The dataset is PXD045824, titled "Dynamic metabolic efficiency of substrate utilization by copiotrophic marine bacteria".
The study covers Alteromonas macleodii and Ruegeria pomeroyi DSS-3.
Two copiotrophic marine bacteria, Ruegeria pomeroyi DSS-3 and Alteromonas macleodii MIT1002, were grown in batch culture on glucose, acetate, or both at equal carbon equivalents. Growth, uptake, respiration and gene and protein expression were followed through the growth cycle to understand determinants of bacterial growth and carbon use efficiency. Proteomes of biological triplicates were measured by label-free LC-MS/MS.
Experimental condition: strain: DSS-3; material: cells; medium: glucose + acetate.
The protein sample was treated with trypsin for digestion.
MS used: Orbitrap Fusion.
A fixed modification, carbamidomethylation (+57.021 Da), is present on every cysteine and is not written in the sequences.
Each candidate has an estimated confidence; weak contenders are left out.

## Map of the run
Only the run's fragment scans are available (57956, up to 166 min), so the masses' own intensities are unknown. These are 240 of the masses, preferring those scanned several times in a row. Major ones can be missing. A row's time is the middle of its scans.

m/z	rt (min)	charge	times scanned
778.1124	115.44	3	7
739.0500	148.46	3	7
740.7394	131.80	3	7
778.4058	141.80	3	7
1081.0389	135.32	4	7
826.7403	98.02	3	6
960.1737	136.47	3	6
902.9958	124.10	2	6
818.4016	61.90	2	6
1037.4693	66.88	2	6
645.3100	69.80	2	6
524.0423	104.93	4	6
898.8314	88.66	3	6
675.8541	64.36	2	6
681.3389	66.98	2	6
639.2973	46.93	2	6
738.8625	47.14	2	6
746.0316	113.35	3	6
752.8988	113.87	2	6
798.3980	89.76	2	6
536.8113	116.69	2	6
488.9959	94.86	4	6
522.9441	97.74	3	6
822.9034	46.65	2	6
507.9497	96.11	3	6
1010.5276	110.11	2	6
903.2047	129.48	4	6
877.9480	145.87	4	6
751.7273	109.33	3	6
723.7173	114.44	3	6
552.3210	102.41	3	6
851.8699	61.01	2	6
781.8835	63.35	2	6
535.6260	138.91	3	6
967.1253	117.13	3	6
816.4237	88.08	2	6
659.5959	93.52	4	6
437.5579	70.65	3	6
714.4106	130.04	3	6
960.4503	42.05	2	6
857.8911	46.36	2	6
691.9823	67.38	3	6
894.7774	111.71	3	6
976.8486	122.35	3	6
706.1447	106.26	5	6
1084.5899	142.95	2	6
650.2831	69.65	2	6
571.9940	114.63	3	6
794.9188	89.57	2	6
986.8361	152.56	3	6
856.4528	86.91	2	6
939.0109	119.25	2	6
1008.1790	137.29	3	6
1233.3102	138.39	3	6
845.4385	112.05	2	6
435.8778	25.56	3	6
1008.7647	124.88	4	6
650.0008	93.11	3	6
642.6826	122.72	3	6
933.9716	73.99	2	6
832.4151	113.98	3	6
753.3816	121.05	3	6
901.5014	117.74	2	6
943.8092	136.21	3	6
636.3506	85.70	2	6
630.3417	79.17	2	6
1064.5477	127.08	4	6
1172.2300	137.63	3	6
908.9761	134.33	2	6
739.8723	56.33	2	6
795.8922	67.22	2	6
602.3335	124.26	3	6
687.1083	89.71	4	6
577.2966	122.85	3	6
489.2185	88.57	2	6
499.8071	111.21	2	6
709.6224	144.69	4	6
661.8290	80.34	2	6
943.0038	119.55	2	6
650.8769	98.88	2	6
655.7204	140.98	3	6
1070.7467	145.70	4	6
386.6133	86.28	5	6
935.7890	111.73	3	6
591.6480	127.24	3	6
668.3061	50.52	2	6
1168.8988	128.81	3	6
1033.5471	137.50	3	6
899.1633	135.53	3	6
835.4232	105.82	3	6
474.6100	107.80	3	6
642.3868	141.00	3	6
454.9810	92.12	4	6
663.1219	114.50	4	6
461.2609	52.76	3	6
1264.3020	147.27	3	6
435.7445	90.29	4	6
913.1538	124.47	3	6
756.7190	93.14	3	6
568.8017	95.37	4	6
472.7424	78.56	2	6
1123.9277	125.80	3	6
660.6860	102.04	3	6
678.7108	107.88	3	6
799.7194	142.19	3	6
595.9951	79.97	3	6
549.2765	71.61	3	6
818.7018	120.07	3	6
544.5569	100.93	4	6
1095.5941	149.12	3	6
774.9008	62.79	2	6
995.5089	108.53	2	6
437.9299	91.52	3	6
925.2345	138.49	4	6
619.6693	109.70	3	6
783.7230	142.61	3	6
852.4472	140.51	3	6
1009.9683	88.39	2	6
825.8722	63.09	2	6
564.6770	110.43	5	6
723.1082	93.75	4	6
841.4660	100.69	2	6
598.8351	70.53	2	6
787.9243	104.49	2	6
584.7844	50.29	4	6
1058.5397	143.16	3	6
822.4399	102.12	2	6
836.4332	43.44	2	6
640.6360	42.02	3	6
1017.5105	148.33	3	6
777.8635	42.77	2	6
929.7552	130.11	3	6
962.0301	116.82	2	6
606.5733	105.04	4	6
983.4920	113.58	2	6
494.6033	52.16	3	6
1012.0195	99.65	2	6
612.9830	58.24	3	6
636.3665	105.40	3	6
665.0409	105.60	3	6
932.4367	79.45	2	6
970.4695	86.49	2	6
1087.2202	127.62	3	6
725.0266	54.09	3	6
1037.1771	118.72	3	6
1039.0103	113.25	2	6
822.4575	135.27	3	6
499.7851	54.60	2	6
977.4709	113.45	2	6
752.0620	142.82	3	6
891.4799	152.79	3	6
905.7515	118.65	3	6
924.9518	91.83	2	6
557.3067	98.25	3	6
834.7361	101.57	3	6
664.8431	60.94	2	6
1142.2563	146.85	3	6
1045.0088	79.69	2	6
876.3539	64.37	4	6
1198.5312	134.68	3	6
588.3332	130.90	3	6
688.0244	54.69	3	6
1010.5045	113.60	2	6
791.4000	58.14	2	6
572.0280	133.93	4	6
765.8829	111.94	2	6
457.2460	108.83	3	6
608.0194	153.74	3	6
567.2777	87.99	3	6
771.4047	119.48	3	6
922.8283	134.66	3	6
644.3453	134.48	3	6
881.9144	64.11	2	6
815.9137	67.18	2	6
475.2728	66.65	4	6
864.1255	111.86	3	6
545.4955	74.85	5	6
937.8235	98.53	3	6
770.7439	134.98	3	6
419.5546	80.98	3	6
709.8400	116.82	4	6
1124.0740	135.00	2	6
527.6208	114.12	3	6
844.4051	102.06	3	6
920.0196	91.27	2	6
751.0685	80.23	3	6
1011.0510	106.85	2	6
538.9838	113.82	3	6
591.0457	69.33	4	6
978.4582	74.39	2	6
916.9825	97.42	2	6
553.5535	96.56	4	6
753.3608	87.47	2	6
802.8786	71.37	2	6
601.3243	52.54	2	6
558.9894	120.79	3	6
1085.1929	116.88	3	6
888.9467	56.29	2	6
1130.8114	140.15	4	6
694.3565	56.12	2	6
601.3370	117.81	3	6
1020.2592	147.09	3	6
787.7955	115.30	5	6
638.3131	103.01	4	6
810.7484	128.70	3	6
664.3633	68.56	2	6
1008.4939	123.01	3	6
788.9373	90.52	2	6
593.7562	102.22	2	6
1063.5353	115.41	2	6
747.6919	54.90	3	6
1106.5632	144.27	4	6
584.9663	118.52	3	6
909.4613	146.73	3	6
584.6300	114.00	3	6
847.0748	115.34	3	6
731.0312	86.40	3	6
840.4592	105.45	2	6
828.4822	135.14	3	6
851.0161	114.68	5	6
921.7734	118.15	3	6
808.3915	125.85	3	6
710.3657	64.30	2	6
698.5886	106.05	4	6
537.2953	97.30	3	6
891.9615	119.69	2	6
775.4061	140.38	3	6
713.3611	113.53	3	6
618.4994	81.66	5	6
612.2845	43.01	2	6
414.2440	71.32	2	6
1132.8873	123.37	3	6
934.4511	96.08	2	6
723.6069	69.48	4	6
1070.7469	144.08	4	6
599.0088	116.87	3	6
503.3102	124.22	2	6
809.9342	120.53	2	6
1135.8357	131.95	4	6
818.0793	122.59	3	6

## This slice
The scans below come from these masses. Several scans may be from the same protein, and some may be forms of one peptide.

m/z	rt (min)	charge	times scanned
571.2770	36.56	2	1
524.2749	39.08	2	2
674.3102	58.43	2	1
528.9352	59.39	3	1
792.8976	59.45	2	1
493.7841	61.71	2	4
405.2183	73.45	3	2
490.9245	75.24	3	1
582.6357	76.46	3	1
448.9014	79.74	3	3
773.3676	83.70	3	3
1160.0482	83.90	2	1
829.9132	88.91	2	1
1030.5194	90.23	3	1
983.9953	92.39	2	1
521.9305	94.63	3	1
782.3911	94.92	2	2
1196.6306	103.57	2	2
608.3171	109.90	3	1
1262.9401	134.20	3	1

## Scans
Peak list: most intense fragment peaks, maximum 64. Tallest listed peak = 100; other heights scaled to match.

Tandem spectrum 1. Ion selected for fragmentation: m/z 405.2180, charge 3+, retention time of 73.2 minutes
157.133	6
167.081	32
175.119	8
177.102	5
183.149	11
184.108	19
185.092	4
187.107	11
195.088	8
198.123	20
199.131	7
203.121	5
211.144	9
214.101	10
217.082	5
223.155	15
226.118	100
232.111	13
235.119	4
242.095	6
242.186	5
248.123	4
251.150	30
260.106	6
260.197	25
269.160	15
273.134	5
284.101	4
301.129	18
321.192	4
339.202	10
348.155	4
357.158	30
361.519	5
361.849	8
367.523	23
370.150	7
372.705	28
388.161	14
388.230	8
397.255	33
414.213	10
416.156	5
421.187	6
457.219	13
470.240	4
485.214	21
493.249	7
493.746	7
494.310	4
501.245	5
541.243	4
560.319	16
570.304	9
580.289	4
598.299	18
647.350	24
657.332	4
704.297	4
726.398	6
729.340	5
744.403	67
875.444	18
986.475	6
Leading candidate: LPQMPSYHLK
Estimated probability: 99%
From: AMP nucleosidase (amn, Q5LM19)
Annotated peaks:
260.197 y(2)+
397.255 y(3)+
199.131 y(3)++
560.319 y(4)+
647.350 y(5)+
744.403 y(6)+
372.705 y(6)++
875.444 y(7)+
367.523 y(9)+++
211.144 b(2)+
339.202 b(3)+
470.240 b(4)+
242.186 y(2)-H2O+
726.398 y(6)-H2O+
986.475 y(8)-NH3+
493.249 y(8)-H2O++
493.746 y(8)-NH3++
321.192 b(3)-H2O+
183.149 a(2)+
348.155 internal-PSY
357.158 internal-PQM
370.150 internal-SYH-H2O
388.161 internal-SYH
414.213 internal-YHL
485.214 internal-PSYH
501.245 internal-SYHL
541.243 internal-PQMPS
598.299 internal-PSYHL

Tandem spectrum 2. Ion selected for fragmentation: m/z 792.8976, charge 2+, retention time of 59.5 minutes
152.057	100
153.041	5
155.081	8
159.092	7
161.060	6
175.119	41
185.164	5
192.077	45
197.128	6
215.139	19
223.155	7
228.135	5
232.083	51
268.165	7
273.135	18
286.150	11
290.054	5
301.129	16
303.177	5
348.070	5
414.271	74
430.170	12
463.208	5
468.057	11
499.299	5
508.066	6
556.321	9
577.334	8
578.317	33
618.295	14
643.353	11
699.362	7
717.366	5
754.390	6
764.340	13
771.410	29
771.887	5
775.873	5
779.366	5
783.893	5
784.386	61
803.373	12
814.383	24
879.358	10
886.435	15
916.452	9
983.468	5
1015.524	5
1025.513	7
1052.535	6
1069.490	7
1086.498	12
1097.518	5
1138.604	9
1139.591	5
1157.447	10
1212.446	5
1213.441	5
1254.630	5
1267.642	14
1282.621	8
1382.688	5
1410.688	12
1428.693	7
Leading candidate: NWELRDQSGPVQR
Estimated probability: 99%
From: AMP nucleosidase (amn, Q5LM19)
Annotated peaks:
175.119 y(1)+
303.177 y(2)+
499.299 y(4)+
556.321 y(5)+
643.353 y(6)+
771.410 y(7)+
886.435 y(8)+
578.317 y(10)++
301.129 b(2)+
430.170 b(3)+
699.362 b(5)+
814.383 b(6)+
1086.498 b(9)+
1282.621 b(11)+
1410.688 b(12)+
286.150 y(2)-NH3+
754.390 y(7)-NH3+
1025.513 y(9)-NH3+
1138.604 y(10)-NH3+
1267.642 y(11)-NH3+
463.208 b(7)-NH3++
273.135 a(2)+
1254.630 a(11)+
1382.688 a(12)+
783.893 p-H2O++
784.386 p-NH3++
155.081 internal-GP
197.128 internal-PV
228.135 internal-VQ
159.092 imm W

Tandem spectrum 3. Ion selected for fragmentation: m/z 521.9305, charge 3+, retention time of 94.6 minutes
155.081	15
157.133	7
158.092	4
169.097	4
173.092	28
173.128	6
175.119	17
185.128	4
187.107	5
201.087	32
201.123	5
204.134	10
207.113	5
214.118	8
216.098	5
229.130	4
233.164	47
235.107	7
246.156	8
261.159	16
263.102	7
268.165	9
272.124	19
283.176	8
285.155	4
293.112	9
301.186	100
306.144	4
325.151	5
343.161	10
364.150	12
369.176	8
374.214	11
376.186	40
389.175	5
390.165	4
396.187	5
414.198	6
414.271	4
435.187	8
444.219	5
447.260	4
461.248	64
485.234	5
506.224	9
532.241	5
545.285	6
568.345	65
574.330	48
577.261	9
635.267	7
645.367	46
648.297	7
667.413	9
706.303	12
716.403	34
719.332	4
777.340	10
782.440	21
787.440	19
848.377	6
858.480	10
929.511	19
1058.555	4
Leading candidate: AEAAYEAAAAALSQAR
Estimated probability: 99%
From: DNA repair protein RecN (recN, Q5LU51)
Annotated peaks:
175.119 y(1)+
246.156 y(2)+
374.214 y(3)+
461.248 y(4)+
574.330 y(5)+
645.367 y(6)+
716.403 y(7)+
787.440 y(8)+
858.480 y(9)+
929.511 y(10)+
1058.555 y(11)+
201.087 b(2)+
272.124 b(3)+
343.161 b(4)+
506.224 b(5)+
635.267 b(6)+
706.303 b(7)+
777.340 b(8)+
848.377 b(9)+
158.092 y(1)-NH3+
229.130 y(2)-NH3+
444.219 y(4)-NH3+
325.151 b(4)-H2O+
173.092 a(2)+
157.133 internal-AL-CO
173.128 internal-LS-CO
185.128 internal-AL
201.123 internal-LS
207.113 internal-AY-CO
214.118 internal-AAA
216.098 internal-SQ
235.107 internal-AY
285.155 internal-AAAA
293.112 internal-YE
306.144 internal-AAY
364.150 internal-AYE
435.187 internal-EAAY

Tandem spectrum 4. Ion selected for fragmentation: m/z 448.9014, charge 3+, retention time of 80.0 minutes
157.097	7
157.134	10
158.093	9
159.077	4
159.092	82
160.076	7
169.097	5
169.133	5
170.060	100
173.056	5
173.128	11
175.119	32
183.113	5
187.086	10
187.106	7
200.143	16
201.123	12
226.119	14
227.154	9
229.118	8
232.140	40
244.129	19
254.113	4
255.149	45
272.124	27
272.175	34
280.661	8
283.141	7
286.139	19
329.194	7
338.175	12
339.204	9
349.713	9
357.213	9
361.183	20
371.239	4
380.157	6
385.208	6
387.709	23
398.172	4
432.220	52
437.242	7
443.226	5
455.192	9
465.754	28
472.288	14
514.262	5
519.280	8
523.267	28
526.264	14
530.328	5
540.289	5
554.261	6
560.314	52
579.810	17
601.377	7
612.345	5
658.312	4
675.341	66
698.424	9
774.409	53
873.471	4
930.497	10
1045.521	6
Leading candidate: WLDGVVDKAEGR
Estimated probability: 99%
From: DNA repair protein RecN (recN, Q5LU51)
Annotated peaks:
175.119 y(1)+
232.140 y(2)+
361.183 y(3)+
432.220 y(4)+
560.314 y(5)+
280.661 y(5)++
675.341 y(6)+
338.175 y(6)++
774.409 y(7)+
387.709 y(7)++
873.471 y(8)+
437.242 y(8)++
930.497 y(9)+
465.754 y(9)++
1045.521 y(10)+
523.267 y(10)++
579.810 y(11)++
158.093 y(1)-NH3+
658.312 y(6)-NH3+
514.262 y(10)-H2O++
272.175 a(2)+
443.226 p-NH3+++
157.097 internal-GV
173.056 internal-DG
201.123 internal-LD-CO
229.118 internal-LD
244.129 internal-DK
272.124 internal-DGV
286.139 internal-LDG
385.208 internal-LDGV
159.092 imm W

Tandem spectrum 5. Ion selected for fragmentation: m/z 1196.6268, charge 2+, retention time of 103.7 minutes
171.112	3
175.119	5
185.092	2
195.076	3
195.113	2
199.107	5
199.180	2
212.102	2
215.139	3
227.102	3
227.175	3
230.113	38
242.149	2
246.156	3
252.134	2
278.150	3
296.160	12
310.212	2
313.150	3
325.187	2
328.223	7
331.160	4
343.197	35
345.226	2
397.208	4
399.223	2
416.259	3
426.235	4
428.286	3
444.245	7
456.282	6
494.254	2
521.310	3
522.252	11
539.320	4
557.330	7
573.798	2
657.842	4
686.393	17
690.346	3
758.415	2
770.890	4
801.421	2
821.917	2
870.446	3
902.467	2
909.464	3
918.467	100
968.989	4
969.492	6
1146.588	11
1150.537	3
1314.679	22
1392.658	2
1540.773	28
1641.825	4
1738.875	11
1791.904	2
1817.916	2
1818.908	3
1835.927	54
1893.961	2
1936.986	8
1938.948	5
Leading candidate: TQLITPPTPEPAPFTDAAQAVAR
Estimated probability: 99%
From: AMP nucleosidase (amn, Q5LM19)
Annotated peaks:
175.119 y(1)+
246.156 y(2)+
345.226 y(3)+
416.259 y(4)+
686.393 y(7)+
801.421 y(8)+
902.467 y(9)+
1146.588 y(11)+
573.798 y(11)++
1314.679 y(13)+
657.842 y(13)++
1540.773 y(15)+
770.890 y(15)++
1641.825 y(16)+
1738.875 y(17)+
1835.927 y(18)+
918.467 y(18)++
1936.986 y(19)+
968.989 y(19)++
230.113 b(2)+
343.197 b(3)+
456.282 b(4)+
557.330 b(5)+
1817.916 y(18)-H2O+
1818.908 y(18)-NH3+
909.464 y(18)-H2O++
212.102 b(2)-H2O+
325.187 b(3)-H2O+
539.320 b(5)-H2O+
428.286 a(4)+
171.112 internal-AV
195.113 internal-PP
199.107 internal-TP
199.180 internal-LI-CO
215.139 internal-IT
227.102 internal-PE
227.175 internal-LI
242.149 internal-QL
278.150 internal-TPP-H2O
296.160 internal-TPP
310.212 internal-LIT-H2O
328.223 internal-LIT
397.208 internal-TPPT
522.252 internal-PPTPE
969.492 y(19)++ M+1

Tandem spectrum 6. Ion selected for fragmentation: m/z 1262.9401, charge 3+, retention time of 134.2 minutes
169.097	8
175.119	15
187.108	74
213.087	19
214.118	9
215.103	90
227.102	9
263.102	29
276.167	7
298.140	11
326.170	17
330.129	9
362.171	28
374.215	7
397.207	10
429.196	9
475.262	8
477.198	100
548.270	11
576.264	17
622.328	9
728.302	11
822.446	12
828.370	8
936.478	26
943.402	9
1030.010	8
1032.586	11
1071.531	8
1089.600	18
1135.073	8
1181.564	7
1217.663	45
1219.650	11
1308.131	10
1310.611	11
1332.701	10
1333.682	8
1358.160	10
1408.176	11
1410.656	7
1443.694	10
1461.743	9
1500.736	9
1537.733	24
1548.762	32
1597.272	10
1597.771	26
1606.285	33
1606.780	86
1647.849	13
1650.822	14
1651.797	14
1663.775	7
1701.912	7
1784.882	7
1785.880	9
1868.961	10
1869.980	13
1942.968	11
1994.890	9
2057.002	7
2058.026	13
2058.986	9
Leading candidate: DVFDVPDLATTNDDIVNGTHVSEDGAGPLSLFTAQR
Estimated probability: 99%
From: AMP nucleosidase (amn, Q5LM19)
Annotated peaks:
175.119 y(1)+
374.215 y(3)+
475.262 y(4)+
622.328 y(5)+
822.446 y(7)+
1032.586 y(9)+
1089.600 y(10)+
1217.663 y(12)+
1332.701 y(13)+
1461.743 y(14)+
1548.762 y(15)+
1647.849 y(16)+
1784.882 y(17)+
1942.968 y(19)+
2057.002 y(20)+
1135.073 y(22)++
1408.176 y(27)++
1443.694 y(28)++
1606.285 y(31)++
215.103 b(2)+
362.171 b(3)+
477.198 b(4)+
576.264 b(5)+
1597.272 y(31)-H2O++
1597.771 y(31)-NH3++
187.108 a(2)+
548.270 a(5)+
213.087 internal-PD
214.118 internal-VN
263.102 internal-FD
326.170 internal-PDL
397.207 internal-PDLA
1606.780 y(31)++ M+1
1785.880 y(17)+ M+1

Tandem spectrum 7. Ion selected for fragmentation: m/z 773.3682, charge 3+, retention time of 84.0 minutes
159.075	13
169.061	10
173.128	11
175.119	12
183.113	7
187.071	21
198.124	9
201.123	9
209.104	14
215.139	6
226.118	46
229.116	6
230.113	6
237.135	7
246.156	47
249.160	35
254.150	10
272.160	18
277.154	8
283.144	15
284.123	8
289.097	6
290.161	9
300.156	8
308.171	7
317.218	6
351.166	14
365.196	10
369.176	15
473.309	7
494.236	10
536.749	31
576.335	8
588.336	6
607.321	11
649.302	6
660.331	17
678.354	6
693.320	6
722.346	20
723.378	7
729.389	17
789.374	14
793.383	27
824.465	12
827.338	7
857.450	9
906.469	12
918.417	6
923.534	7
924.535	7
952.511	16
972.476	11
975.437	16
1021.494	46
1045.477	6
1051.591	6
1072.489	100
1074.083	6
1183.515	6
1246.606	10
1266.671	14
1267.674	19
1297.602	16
Leading candidate: HAVGELDALDPQPGEEGELDAR
Estimated probability: 99%
From: DNA repair protein RecN (recN, Q5LU51)
Annotated peaks:
175.119 y(1)+
246.156 y(2)+
660.331 y(6)+
789.374 y(7)+
918.417 y(8)+
975.437 y(9)+
1072.489 y(10)+
536.749 y(10)++
1297.602 y(12)+
649.302 y(12)++
209.104 b(2)+
308.171 b(3)+
365.196 b(4)+
494.236 b(5)+
607.321 b(6)+
722.346 b(7)+
793.383 b(8)+
906.469 b(9)+
1021.494 b(10)+
1246.606 b(12)+
1183.515 y(11)-NH3+
290.161 b(3)-H2O+
159.075 internal-GE-CO
169.061 internal-GE-H2O
187.071 internal-GE
198.124 internal-PQ-CO
201.123 internal-LD-CO
226.118 internal-PQ
229.116 internal-LD
284.123 internal-PGE
300.156 internal-GEL

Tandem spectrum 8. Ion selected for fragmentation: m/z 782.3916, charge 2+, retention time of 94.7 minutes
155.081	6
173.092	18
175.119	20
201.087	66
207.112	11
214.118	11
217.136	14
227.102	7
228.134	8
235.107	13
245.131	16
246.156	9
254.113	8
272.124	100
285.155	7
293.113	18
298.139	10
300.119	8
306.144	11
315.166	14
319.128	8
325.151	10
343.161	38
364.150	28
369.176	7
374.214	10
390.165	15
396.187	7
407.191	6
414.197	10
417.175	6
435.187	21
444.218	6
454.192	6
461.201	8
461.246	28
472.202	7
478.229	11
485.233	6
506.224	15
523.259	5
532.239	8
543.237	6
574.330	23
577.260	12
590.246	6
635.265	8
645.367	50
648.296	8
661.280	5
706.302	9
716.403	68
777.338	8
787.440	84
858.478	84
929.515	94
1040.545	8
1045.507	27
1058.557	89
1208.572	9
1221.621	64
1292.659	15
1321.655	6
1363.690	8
Same neutral mass as scan 3, at another charge and at about the same time. Recurring here: that scan's y(4)+, y(5)+, y(6)+, y(7)+, y(8)+, y(9)+, y(10)+ and y(11)+.
Leading candidate: AEAAYEAAAAALSQAR
Estimated probability: 99%
From: DNA repair protein RecN (recN, Q5LU51)
Annotated peaks:
175.119 y(1)+
246.156 y(2)+
374.214 y(3)+
461.246 y(4)+
574.330 y(5)+
645.367 y(6)+
716.403 y(7)+
787.440 y(8)+
858.478 y(9)+
929.515 y(10)+
1058.557 y(11)+
1221.621 y(12)+
1292.659 y(13)+
1363.690 y(14)+
201.087 b(2)+
272.124 b(3)+
343.161 b(4)+
506.224 b(5)+
635.265 b(6)+
706.302 b(7)+
777.338 b(8)+
444.218 y(4)-NH3+
1040.545 y(11)-H2O+
254.113 b(3)-H2O+
325.151 b(4)-H2O+
173.092 a(2)+
315.166 a(4)+
478.229 a(5)+
207.112 internal-AY-CO
214.118 internal-AAA
235.107 internal-AY
285.155 internal-AAAA
293.113 internal-YE
306.144 internal-AAY
364.150 internal-AYE
435.187 internal-EAAY

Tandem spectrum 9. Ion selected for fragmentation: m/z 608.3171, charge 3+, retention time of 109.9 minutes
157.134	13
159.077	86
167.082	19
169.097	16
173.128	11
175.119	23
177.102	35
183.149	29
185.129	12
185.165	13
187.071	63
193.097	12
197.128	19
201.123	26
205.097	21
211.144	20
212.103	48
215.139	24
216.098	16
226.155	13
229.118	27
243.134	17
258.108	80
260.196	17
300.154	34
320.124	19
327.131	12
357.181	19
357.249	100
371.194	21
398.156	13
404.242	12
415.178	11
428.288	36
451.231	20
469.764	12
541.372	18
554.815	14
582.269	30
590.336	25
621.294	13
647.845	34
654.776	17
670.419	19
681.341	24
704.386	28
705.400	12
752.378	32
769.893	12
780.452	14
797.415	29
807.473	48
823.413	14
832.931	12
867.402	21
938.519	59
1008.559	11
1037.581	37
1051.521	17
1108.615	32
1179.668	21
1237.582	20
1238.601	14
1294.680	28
Leading candidate: ASAGELDAAVMHELAPLK
Estimated probability: 99%
From: DNA repair protein RecN (recN, Q5LU51)
Annotated peaks:
260.196 y(2)+
357.249 y(3)+
428.288 y(4)+
541.372 y(5)+
670.419 y(6)+
807.473 y(7)+
404.242 y(7)++
938.519 y(8)+
469.764 y(8)++
1037.581 y(9)+
1108.615 y(10)+
554.815 y(10)++
1179.668 y(11)+
590.336 y(11)++
1294.680 y(12)+
647.845 y(12)++
704.386 y(13)++
797.415 y(15)++
832.931 y(16)++
159.077 b(2)+
212.103 b(3)-H2O+
157.134 internal-LA-CO
169.097 internal-AP
183.149 internal-PL-CO
185.129 internal-LA
187.071 internal-GE
201.123 internal-LD-CO
211.144 internal-PL
215.139 internal-EL-CO
216.098 internal-SAG
229.118 internal-LD
243.134 internal-EL
258.108 internal-AGE
300.154 internal-GEL
371.194 internal-AGEL
451.231 internal-HELA

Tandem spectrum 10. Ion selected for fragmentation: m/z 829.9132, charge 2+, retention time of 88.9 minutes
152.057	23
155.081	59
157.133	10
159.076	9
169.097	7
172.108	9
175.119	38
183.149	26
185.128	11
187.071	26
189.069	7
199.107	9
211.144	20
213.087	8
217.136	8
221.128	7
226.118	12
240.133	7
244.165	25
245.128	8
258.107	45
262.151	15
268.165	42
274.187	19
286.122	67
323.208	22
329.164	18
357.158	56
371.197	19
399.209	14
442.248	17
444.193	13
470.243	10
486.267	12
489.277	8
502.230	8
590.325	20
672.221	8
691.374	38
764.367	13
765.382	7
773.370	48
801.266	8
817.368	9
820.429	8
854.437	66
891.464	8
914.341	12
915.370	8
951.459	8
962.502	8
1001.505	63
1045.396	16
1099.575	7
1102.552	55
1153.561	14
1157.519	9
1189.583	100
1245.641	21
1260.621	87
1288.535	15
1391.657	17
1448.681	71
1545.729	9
Leading candidate: LPGMASTFYTTQVSR
Estimated probability: 99%
From: AMP nucleosidase (amn, Q5LM19)
Annotated peaks:
175.119 y(1)+
262.151 y(2)+
489.277 y(4)+
590.325 y(5)+
691.374 y(6)+
854.437 y(7)+
1001.505 y(8)+
1102.552 y(9)+
1189.583 y(10)+
1260.621 y(11)+
1391.657 y(12)+
1448.681 y(13)+
1545.729 y(14)+
773.370 y(14)++
211.144 b(2)+
268.165 b(3)+
399.209 b(4)+
470.243 b(5)+
764.367 y(14)-H2O++
183.149 a(2)+
442.248 a(5)+
155.081 internal-PG
159.076 internal-AS
189.069 internal-GM
286.122 internal-PGM
357.158 internal-PGMA
444.193 internal-PGMAS

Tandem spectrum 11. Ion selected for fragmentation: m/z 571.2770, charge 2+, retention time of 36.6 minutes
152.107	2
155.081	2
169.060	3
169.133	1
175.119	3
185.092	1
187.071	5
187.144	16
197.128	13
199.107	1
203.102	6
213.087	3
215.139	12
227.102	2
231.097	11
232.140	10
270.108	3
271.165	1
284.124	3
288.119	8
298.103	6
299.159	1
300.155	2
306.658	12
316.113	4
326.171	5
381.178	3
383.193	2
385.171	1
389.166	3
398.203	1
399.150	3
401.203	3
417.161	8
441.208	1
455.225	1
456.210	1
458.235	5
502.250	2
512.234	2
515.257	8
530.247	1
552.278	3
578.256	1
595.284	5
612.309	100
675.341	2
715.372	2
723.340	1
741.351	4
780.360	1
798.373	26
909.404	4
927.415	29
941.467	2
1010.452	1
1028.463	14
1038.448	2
Leading candidate: ITEGEPGPEGR
Estimated probability: 99%
From: DNA repair protein RecN (recN, Q5LU51)
Annotated peaks:
175.119 y(1)+
232.140 y(2)+
458.235 y(4)+
515.257 y(5)+
612.309 y(6)+
306.658 y(6)++
741.351 y(7)+
798.373 y(8)+
927.415 y(9)+
1028.463 y(10)+
215.139 b(2)+
401.203 b(4)+
530.247 b(5)+
441.208 y(4)-NH3+
595.284 y(6)-NH3+
723.340 y(7)-H2O+
780.360 y(8)-H2O+
909.404 y(9)-H2O+
1010.452 y(10)-H2O+
197.128 b(2)-H2O+
326.171 b(3)-H2O+
383.193 b(4)-H2O+
512.234 b(5)-H2O+
187.144 a(2)+
502.250 a(5)+
155.081 internal-PG
169.060 internal-EG-H2O
187.071 internal-EG
199.107 internal-EP-CO
203.102 internal-TE-CO
213.087 internal-TE-H2O
227.102 internal-EP
231.097 internal-TE
270.108 internal-TEG-H2O
284.124 internal-GEP
288.119 internal-TEG
298.103 internal-EGE-H2O
316.113 internal-EGE
381.178 internal-EPGP
417.161 internal-TEGE

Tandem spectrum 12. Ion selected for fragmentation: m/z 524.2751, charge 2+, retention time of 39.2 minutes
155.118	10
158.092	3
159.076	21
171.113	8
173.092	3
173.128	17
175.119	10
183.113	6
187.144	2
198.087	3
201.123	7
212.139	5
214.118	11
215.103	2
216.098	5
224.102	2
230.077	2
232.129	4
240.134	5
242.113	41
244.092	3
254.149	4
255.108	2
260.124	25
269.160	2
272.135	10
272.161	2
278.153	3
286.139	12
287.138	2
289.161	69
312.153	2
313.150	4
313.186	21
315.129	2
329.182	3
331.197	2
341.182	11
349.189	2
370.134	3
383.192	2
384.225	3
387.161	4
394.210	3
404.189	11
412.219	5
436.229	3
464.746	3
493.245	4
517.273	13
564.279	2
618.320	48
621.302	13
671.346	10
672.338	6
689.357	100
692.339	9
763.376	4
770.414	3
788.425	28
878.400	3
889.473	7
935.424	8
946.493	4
Leading candidate: TGTVATIDNR
Estimated probability: 99%
From: AMP nucleosidase (amn, Q5LM19)
Annotated peaks:
175.119 y(1)+
289.161 y(2)+
404.189 y(3)+
517.273 y(4)+
618.320 y(5)+
689.357 y(6)+
788.425 y(7)+
889.473 y(8)+
946.493 y(9)+
159.076 b(2)+
260.124 b(3)+
158.092 y(1)-NH3+
272.135 y(2)-NH3+
387.161 y(3)-NH3+
671.346 y(6)-H2O+
770.414 y(7)-H2O+
464.746 y(9)-H2O++
242.113 b(3)-H2O+
341.182 b(4)-H2O+
412.219 b(5)-H2O+
232.129 a(3)+
173.092 internal-AT
173.128 internal-TV-CO
183.113 internal-TV-H2O
201.123 internal-TV
230.077 internal-DN
254.149 internal-TVA-H2O
272.161 internal-TVA
329.182 internal-GTVA
Another precursor seems to contribute: LGDAAGAGSAMK, 2+, precursor 524.76. Ions: b(2)+ 171.113, y(2)+ 278.153, b(3)+ 286.139, y(3)+ 349.189, y(5)+ 493.245, y(6)+ 564.279, y(7)+ 621.302, y(8)+ 692.339, y(9)+ 763.376, y(10)+ 878.400, y(11)+ 935.424

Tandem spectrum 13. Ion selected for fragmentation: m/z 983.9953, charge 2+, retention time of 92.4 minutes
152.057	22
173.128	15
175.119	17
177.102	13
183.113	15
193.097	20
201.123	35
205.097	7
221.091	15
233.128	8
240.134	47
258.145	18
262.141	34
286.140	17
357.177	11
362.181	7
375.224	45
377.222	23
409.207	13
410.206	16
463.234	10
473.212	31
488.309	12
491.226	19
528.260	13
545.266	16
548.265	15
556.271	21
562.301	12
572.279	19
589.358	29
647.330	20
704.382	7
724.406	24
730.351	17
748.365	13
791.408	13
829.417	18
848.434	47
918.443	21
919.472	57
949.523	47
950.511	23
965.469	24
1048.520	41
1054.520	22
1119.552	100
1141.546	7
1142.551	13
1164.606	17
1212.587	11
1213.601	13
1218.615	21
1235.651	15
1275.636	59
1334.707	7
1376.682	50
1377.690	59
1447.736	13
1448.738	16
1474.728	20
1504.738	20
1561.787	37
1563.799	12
Leading candidate: VTGFGGATGVAEAGSDTILDK with an M+1 precursor
Estimated probability: 90%
Annotated peaks:
262.141 y(2)+
375.224 y(3)+
488.309 y(4)+
589.358 y(5)+
704.382 y(6)+
791.408 y(7)+
848.434 y(8)+
919.472 y(9)+
1048.520 y(10)+
1119.552 y(11)+
1218.615 y(12)+
1275.636 y(13)+
1376.682 y(14)+
1447.736 y(15)+
1504.738 y(16)+
1561.787 y(17)+
201.123 b(2)+
258.145 b(3)+
748.365 b(9)+
183.113 b(2)-H2O+
240.134 b(3)-H2O+
572.279 b(7)-H2O+
730.351 b(9)-H2O+
829.417 b(10)-H2O+
173.128 a(2)+
177.102 internal-GF-CO
205.097 internal-GF
357.177 internal-GVAE
1377.690 y(14)+ M+1
1448.738 y(15)+ M+1

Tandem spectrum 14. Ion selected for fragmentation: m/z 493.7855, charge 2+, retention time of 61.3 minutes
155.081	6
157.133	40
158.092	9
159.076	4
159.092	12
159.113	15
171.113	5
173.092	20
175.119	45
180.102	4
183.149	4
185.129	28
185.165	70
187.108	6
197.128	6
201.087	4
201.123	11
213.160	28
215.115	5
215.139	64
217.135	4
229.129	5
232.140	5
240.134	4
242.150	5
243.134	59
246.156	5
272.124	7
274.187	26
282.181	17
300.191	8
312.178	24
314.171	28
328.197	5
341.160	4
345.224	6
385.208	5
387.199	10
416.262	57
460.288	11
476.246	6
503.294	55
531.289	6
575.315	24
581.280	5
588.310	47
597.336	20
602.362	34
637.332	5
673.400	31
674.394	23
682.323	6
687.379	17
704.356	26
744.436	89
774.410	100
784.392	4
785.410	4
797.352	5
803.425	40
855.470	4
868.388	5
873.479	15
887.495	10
Leading candidate: LEAAVSALGR
Estimated probability: 99%
From: DNA repair protein RecN (recN, Q5LU51)
Annotated peaks:
175.119 y(1)+
232.140 y(2)+
345.224 y(3)+
416.262 y(4)+
503.294 y(5)+
602.362 y(6)+
673.400 y(7)+
744.436 y(8)+
873.479 y(9)+
243.134 b(2)+
314.171 b(3)+
385.208 b(4)+
158.092 y(1)-NH3+
215.115 y(2)-NH3+
328.197 y(3)-NH3+
855.470 y(9)-H2O+
215.139 a(2)+
157.133 internal-AL-CO
159.076 internal-SA
159.113 internal-VS-CO
171.113 internal-AV
173.092 internal-EA-CO
185.129 internal-AL
187.108 internal-VS
201.087 internal-EA
242.150 internal-AAV
272.124 internal-EAA
Another precursor seems to contribute: VLSVGDGIAR, 2+, precursor 493.78. Ions: b(2)+ 213.160, y(2)+ 246.156, b(3)+ 300.191, y(5)+ 531.289, y(6)+ 588.310, y(7)+ 687.379, y(8)+ 774.410, y(9)+ 887.495

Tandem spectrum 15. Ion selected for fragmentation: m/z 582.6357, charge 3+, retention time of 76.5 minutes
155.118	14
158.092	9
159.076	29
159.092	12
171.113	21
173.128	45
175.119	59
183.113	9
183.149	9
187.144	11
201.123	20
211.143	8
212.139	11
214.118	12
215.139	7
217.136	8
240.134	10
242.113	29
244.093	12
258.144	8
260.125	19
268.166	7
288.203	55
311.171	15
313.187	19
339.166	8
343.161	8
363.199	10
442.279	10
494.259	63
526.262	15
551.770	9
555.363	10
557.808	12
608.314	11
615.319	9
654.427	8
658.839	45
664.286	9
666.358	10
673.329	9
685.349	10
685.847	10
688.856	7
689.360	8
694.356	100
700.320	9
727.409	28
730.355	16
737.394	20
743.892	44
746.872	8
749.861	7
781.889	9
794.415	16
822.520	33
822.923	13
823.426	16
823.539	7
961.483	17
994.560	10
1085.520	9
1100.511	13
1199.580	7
Compared with scan 12, this peptide measures about 698.35 Da heavier. Shared peaks include scan 12's b(2)+, b(3)+ and y(1)+.
Leading candidate: TGTVATIDNRNWELR
Estimated probability: 99%
From: AMP nucleosidase (amn, Q5LM19)
Annotated peaks:
175.119 y(1)+
288.203 y(2)+
494.259 y(7)++
551.770 y(8)++
608.314 y(9)++
658.839 y(10)++
694.356 y(11)++
743.892 y(12)++
794.415 y(13)++
822.923 y(14)++
159.076 b(2)+
260.125 b(3)+
158.092 y(1)-NH3+
1085.520 y(8)-NH3+
685.349 y(11)-H2O++
685.847 y(11)-NH3++
242.113 b(3)-H2O+
173.128 internal-TV-CO
183.113 internal-TV-H2O
187.144 internal-TI-CO
201.123 internal-TV
215.139 internal-TI
240.134 internal-GTV-H2O
258.144 internal-GTV
159.092 imm W
823.426 y(14)++ M+1
Another precursor seems to contribute: VAGDPAVLGPLR, 2+, precursor 582.84. Ions: b(2)+ 171.113, b(4)+ 343.161, y(4)+ 442.279, y(5)+ 555.363, y(6)+ 654.427, y(8)+ 822.520, y(10)+ 994.560

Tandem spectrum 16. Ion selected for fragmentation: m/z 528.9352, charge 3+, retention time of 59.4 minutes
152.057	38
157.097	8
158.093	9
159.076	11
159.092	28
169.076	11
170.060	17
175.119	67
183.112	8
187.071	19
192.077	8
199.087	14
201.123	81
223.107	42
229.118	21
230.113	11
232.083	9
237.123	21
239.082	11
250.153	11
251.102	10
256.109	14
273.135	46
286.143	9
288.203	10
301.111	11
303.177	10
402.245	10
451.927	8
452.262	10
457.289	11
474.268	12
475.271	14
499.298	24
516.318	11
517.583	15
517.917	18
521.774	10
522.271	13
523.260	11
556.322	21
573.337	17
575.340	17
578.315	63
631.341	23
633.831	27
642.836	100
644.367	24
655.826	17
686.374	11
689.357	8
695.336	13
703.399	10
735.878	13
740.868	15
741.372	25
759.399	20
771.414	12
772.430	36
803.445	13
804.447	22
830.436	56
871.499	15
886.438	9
The same neutral mass as scan 2, in a different charge state and at about the same time. Shared peaks include that scan's y(1)+, y(2)+, y(4)+, y(5)+, y(7)+, y(8)+ and y(10)++.
Leading candidate: NWELRDQSGPVQR
Estimated probability: 99%
From: AMP nucleosidase (amn, Q5LM19)
Annotated peaks:
175.119 y(1)+
303.177 y(2)+
402.245 y(3)+
499.298 y(4)+
250.153 y(4)++
556.322 y(5)+
771.414 y(7)+
886.438 y(8)+
521.774 y(9)++
578.315 y(10)++
642.836 y(11)++
735.878 y(12)++
158.093 y(1)-NH3+
633.831 y(11)-H2O++
273.135 a(2)+
523.260 p-NH3+++
159.092 imm W
522.271 y(9)++ M+1

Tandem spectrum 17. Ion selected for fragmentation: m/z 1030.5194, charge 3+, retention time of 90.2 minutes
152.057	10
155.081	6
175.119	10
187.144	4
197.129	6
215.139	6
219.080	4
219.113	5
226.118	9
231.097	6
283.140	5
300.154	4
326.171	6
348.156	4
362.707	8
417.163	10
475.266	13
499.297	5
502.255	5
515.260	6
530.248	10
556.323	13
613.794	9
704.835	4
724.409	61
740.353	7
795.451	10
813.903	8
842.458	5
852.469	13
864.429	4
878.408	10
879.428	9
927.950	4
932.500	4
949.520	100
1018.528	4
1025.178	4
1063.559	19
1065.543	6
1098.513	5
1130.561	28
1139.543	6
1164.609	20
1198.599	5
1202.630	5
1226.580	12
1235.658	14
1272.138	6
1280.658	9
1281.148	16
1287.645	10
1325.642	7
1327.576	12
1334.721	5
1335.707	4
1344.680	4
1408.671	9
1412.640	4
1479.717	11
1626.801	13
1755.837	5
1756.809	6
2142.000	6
Against scan 11, the neutral mass is about 1948.00 Da heavier. The peaks in common include scan 11's b(2)+, b(5)+ and y(1)+. Moved by the same mass, divided by the ion's charge: that scan's y(6)++ to 1280.658 (y(26)++ here).
Leading candidate: ITEGEPGPEGRDAVAFEVATNPGAPAGPLNR
Estimated probability: 90%
From: DNA repair protein RecN (recN, Q5LU51)
Annotated peaks:
175.119 y(1)+
499.297 y(4)+
556.323 y(5)+
724.409 y(7)+
362.707 y(7)++
795.451 y(8)+
852.469 y(9)+
949.520 y(10)+
475.266 y(10)++
1063.559 y(11)+
1164.609 y(12)+
1235.658 y(13)+
1334.721 y(14)+
1280.658 y(26)++
215.139 b(2)+
530.248 b(5)+
1408.671 b(14)+
704.835 b(14)++
1479.717 b(15)+
740.353 b(15)++
1626.801 b(16)+
813.903 b(16)++
1755.837 b(17)+
878.408 b(17)++
927.950 b(18)++
932.500 y(10)-NH3+
1272.138 y(26)-NH3++
197.129 b(2)-H2O+
326.171 b(3)-H2O+
1139.543 b(23)-NH3++
187.144 a(2)+
502.255 a(5)+
155.081 internal-PG
219.113 internal-AF
226.118 internal-PGA
231.097 internal-TE
300.154 internal-EVA
348.156 internal-AFE
417.163 internal-TEGE

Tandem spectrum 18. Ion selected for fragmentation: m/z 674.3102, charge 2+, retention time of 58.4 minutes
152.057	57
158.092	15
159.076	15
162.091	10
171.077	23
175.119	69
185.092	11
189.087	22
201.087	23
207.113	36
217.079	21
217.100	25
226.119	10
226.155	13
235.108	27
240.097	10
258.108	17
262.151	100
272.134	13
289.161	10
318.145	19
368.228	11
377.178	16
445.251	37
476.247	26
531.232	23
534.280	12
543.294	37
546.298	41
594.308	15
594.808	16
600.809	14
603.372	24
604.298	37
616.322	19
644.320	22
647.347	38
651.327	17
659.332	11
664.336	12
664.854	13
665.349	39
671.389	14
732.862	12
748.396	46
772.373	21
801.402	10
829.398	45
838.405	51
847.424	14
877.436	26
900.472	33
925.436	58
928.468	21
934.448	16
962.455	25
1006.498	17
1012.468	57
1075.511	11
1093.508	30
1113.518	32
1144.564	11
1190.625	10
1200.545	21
Leading candidate: FSTSSYAQVDSR
Estimated probability: 99%
From: AMP nucleosidase (amn, Q5LM19)
Annotated peaks:
175.119 y(1)+
262.151 y(2)+
377.178 y(3)+
476.247 y(4)+
604.298 y(5)+
838.405 y(7)+
925.436 y(8)+
1012.468 y(9)+
1113.518 y(10)+
1200.545 y(11)+
235.108 b(2)+
158.092 y(1)-NH3+
217.100 b(2)-H2O+
318.145 b(3)-H2O+
207.113 a(2)+

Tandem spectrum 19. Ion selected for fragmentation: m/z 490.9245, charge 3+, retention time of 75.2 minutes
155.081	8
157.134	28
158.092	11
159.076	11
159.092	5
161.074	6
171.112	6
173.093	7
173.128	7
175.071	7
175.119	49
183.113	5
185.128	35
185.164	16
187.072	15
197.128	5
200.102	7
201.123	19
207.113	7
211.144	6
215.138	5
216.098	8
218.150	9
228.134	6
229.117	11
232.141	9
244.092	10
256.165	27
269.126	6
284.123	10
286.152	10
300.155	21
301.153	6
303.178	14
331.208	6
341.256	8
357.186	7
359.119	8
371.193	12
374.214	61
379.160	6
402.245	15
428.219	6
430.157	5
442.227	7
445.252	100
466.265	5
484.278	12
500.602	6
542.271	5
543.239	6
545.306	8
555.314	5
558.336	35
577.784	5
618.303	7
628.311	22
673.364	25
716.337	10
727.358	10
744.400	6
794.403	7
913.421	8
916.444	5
Leading candidate: LAALDAGDADLAAQR
Estimated probability: 99%
From: DNA repair protein RecN (recN, Q5LU51)
Annotated peaks:
175.119 y(1)+
303.178 y(2)+
374.214 y(3)+
445.252 y(4)+
558.336 y(5)+
673.364 y(6)+
744.400 y(7)+
916.444 y(9)+
185.128 b(2)+
256.165 b(3)+
484.278 b(5)+
555.314 b(6)+
727.358 b(8)+
913.421 b(10)+
158.092 y(1)-NH3+
286.152 y(2)-NH3+
357.186 y(3)-NH3+
466.265 b(5)-H2O+
157.134 a(2)+
159.076 internal-DA-CO
187.072 internal-DA
200.102 internal-AQ
201.123 internal-LD-CO
229.117 internal-LD
244.092 internal-DAG
300.155 internal-ALD
359.119 internal-DAGD
371.193 internal-AALD

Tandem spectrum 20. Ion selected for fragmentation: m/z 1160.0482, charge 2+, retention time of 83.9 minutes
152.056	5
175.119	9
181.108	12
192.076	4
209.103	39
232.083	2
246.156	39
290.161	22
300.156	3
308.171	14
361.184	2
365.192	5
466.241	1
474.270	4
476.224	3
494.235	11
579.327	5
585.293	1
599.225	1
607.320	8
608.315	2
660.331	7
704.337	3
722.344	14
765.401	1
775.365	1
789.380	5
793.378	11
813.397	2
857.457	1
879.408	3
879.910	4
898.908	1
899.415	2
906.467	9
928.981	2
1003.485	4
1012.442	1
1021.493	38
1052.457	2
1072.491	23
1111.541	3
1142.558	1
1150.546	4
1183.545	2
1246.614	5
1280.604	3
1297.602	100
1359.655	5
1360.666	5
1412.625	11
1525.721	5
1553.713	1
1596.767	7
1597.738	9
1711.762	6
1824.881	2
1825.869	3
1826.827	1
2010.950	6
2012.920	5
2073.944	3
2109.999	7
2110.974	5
Leading candidate: HAVGELDALDPQPGEEGELDAR with an M+1 precursor
Estimated probability: 99%
From: DNA repair protein RecN (recN, Q5LU51)
Annotated peaks:
175.119 y(1)+
246.156 y(2)+
361.184 y(3)+
474.270 y(4)+
660.331 y(6)+
789.380 y(7)+
1072.491 y(10)+
1297.602 y(12)+
1412.625 y(13)+
1525.721 y(14)+
1596.767 y(15)+
1711.762 y(16)+
1824.881 y(17)+
2010.950 y(19)+
2109.999 y(20)+
209.103 b(2)+
308.171 b(3)+
365.192 b(4)+
494.235 b(5)+
607.320 b(6)+
722.344 b(7)+
793.378 b(8)+
906.467 b(9)+
1021.493 b(10)+
1246.614 b(12)+
585.293 y(5)-H2O+
290.161 b(3)-H2O+
476.224 b(5)-H2O+
704.337 b(7)-H2O+
775.365 b(8)-H2O+
1003.485 b(10)-H2O+
1826.827 b(18)-H2O+
181.108 a(2)+
466.241 a(5)+
579.327 a(6)+
1150.546 p-H2O++
300.156 internal-GEL
1825.869 y(17)+ M+1

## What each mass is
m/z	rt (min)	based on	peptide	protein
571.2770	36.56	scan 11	ITEGEPGPEGR	recN
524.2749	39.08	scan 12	TGTVATIDNR	amn
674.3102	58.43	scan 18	FSTSSYAQVDSR	amn
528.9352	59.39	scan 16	NWELRDQSGPVQR	amn
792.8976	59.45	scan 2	NWELRDQSGPVQR	amn
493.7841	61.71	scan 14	LEAAVSALGR	recN
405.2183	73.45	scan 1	LPQMPSYHLK	amn
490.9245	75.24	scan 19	LAALDAGDADLAAQR	recN
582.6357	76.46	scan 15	TGTVATIDNRNWELR	amn
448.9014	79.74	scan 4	WLDGVVDKAEGR	recN
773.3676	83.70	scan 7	HAVGELDALDPQPGEEGELDAR	recN
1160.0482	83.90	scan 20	HAVGELDALDPQPGEEGELDAR with an M+1 precursor	recN
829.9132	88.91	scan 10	LPGMASTFYTTQVSR	amn
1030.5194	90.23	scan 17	ITEGEPGPEGRDAVAFEVATNPGAPAGPLNR	recN
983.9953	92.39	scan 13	VTGFGGATGVAEAGSDTILDK with an M+1 precursor	-
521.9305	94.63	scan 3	AEAAYEAAAAALSQAR	recN
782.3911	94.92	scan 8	AEAAYEAAAAALSQAR	recN
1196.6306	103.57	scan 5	TQLITPPTPEPAPFTDAAQAVAR	amn
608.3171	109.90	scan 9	ASAGELDAAVMHELAPLK	recN
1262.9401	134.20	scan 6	DVFDVPDLATTNDDIVNGTHVSEDGAGPLSLFTAQR	amn

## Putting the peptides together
- Scans 1, 2, 5, 6, 10, 12, 15, 16 and 18: 8 peptides of AMP nucleosidase (amn, Q5LM19). These scans cover residues 2-24, 62-73, 149-184, 258-267, 373-395 and 439-453 of its 487 residues.
- Scans 3, 4, 7, 8, 9, 11, 14, 17, 19 and 20: 8 peptides of DNA repair protein RecN (recN, Q5LU51). These scans cover residues 192-213, 249-270, 331-345, 351-366, 368-385 and 395-425 of its 549 residues.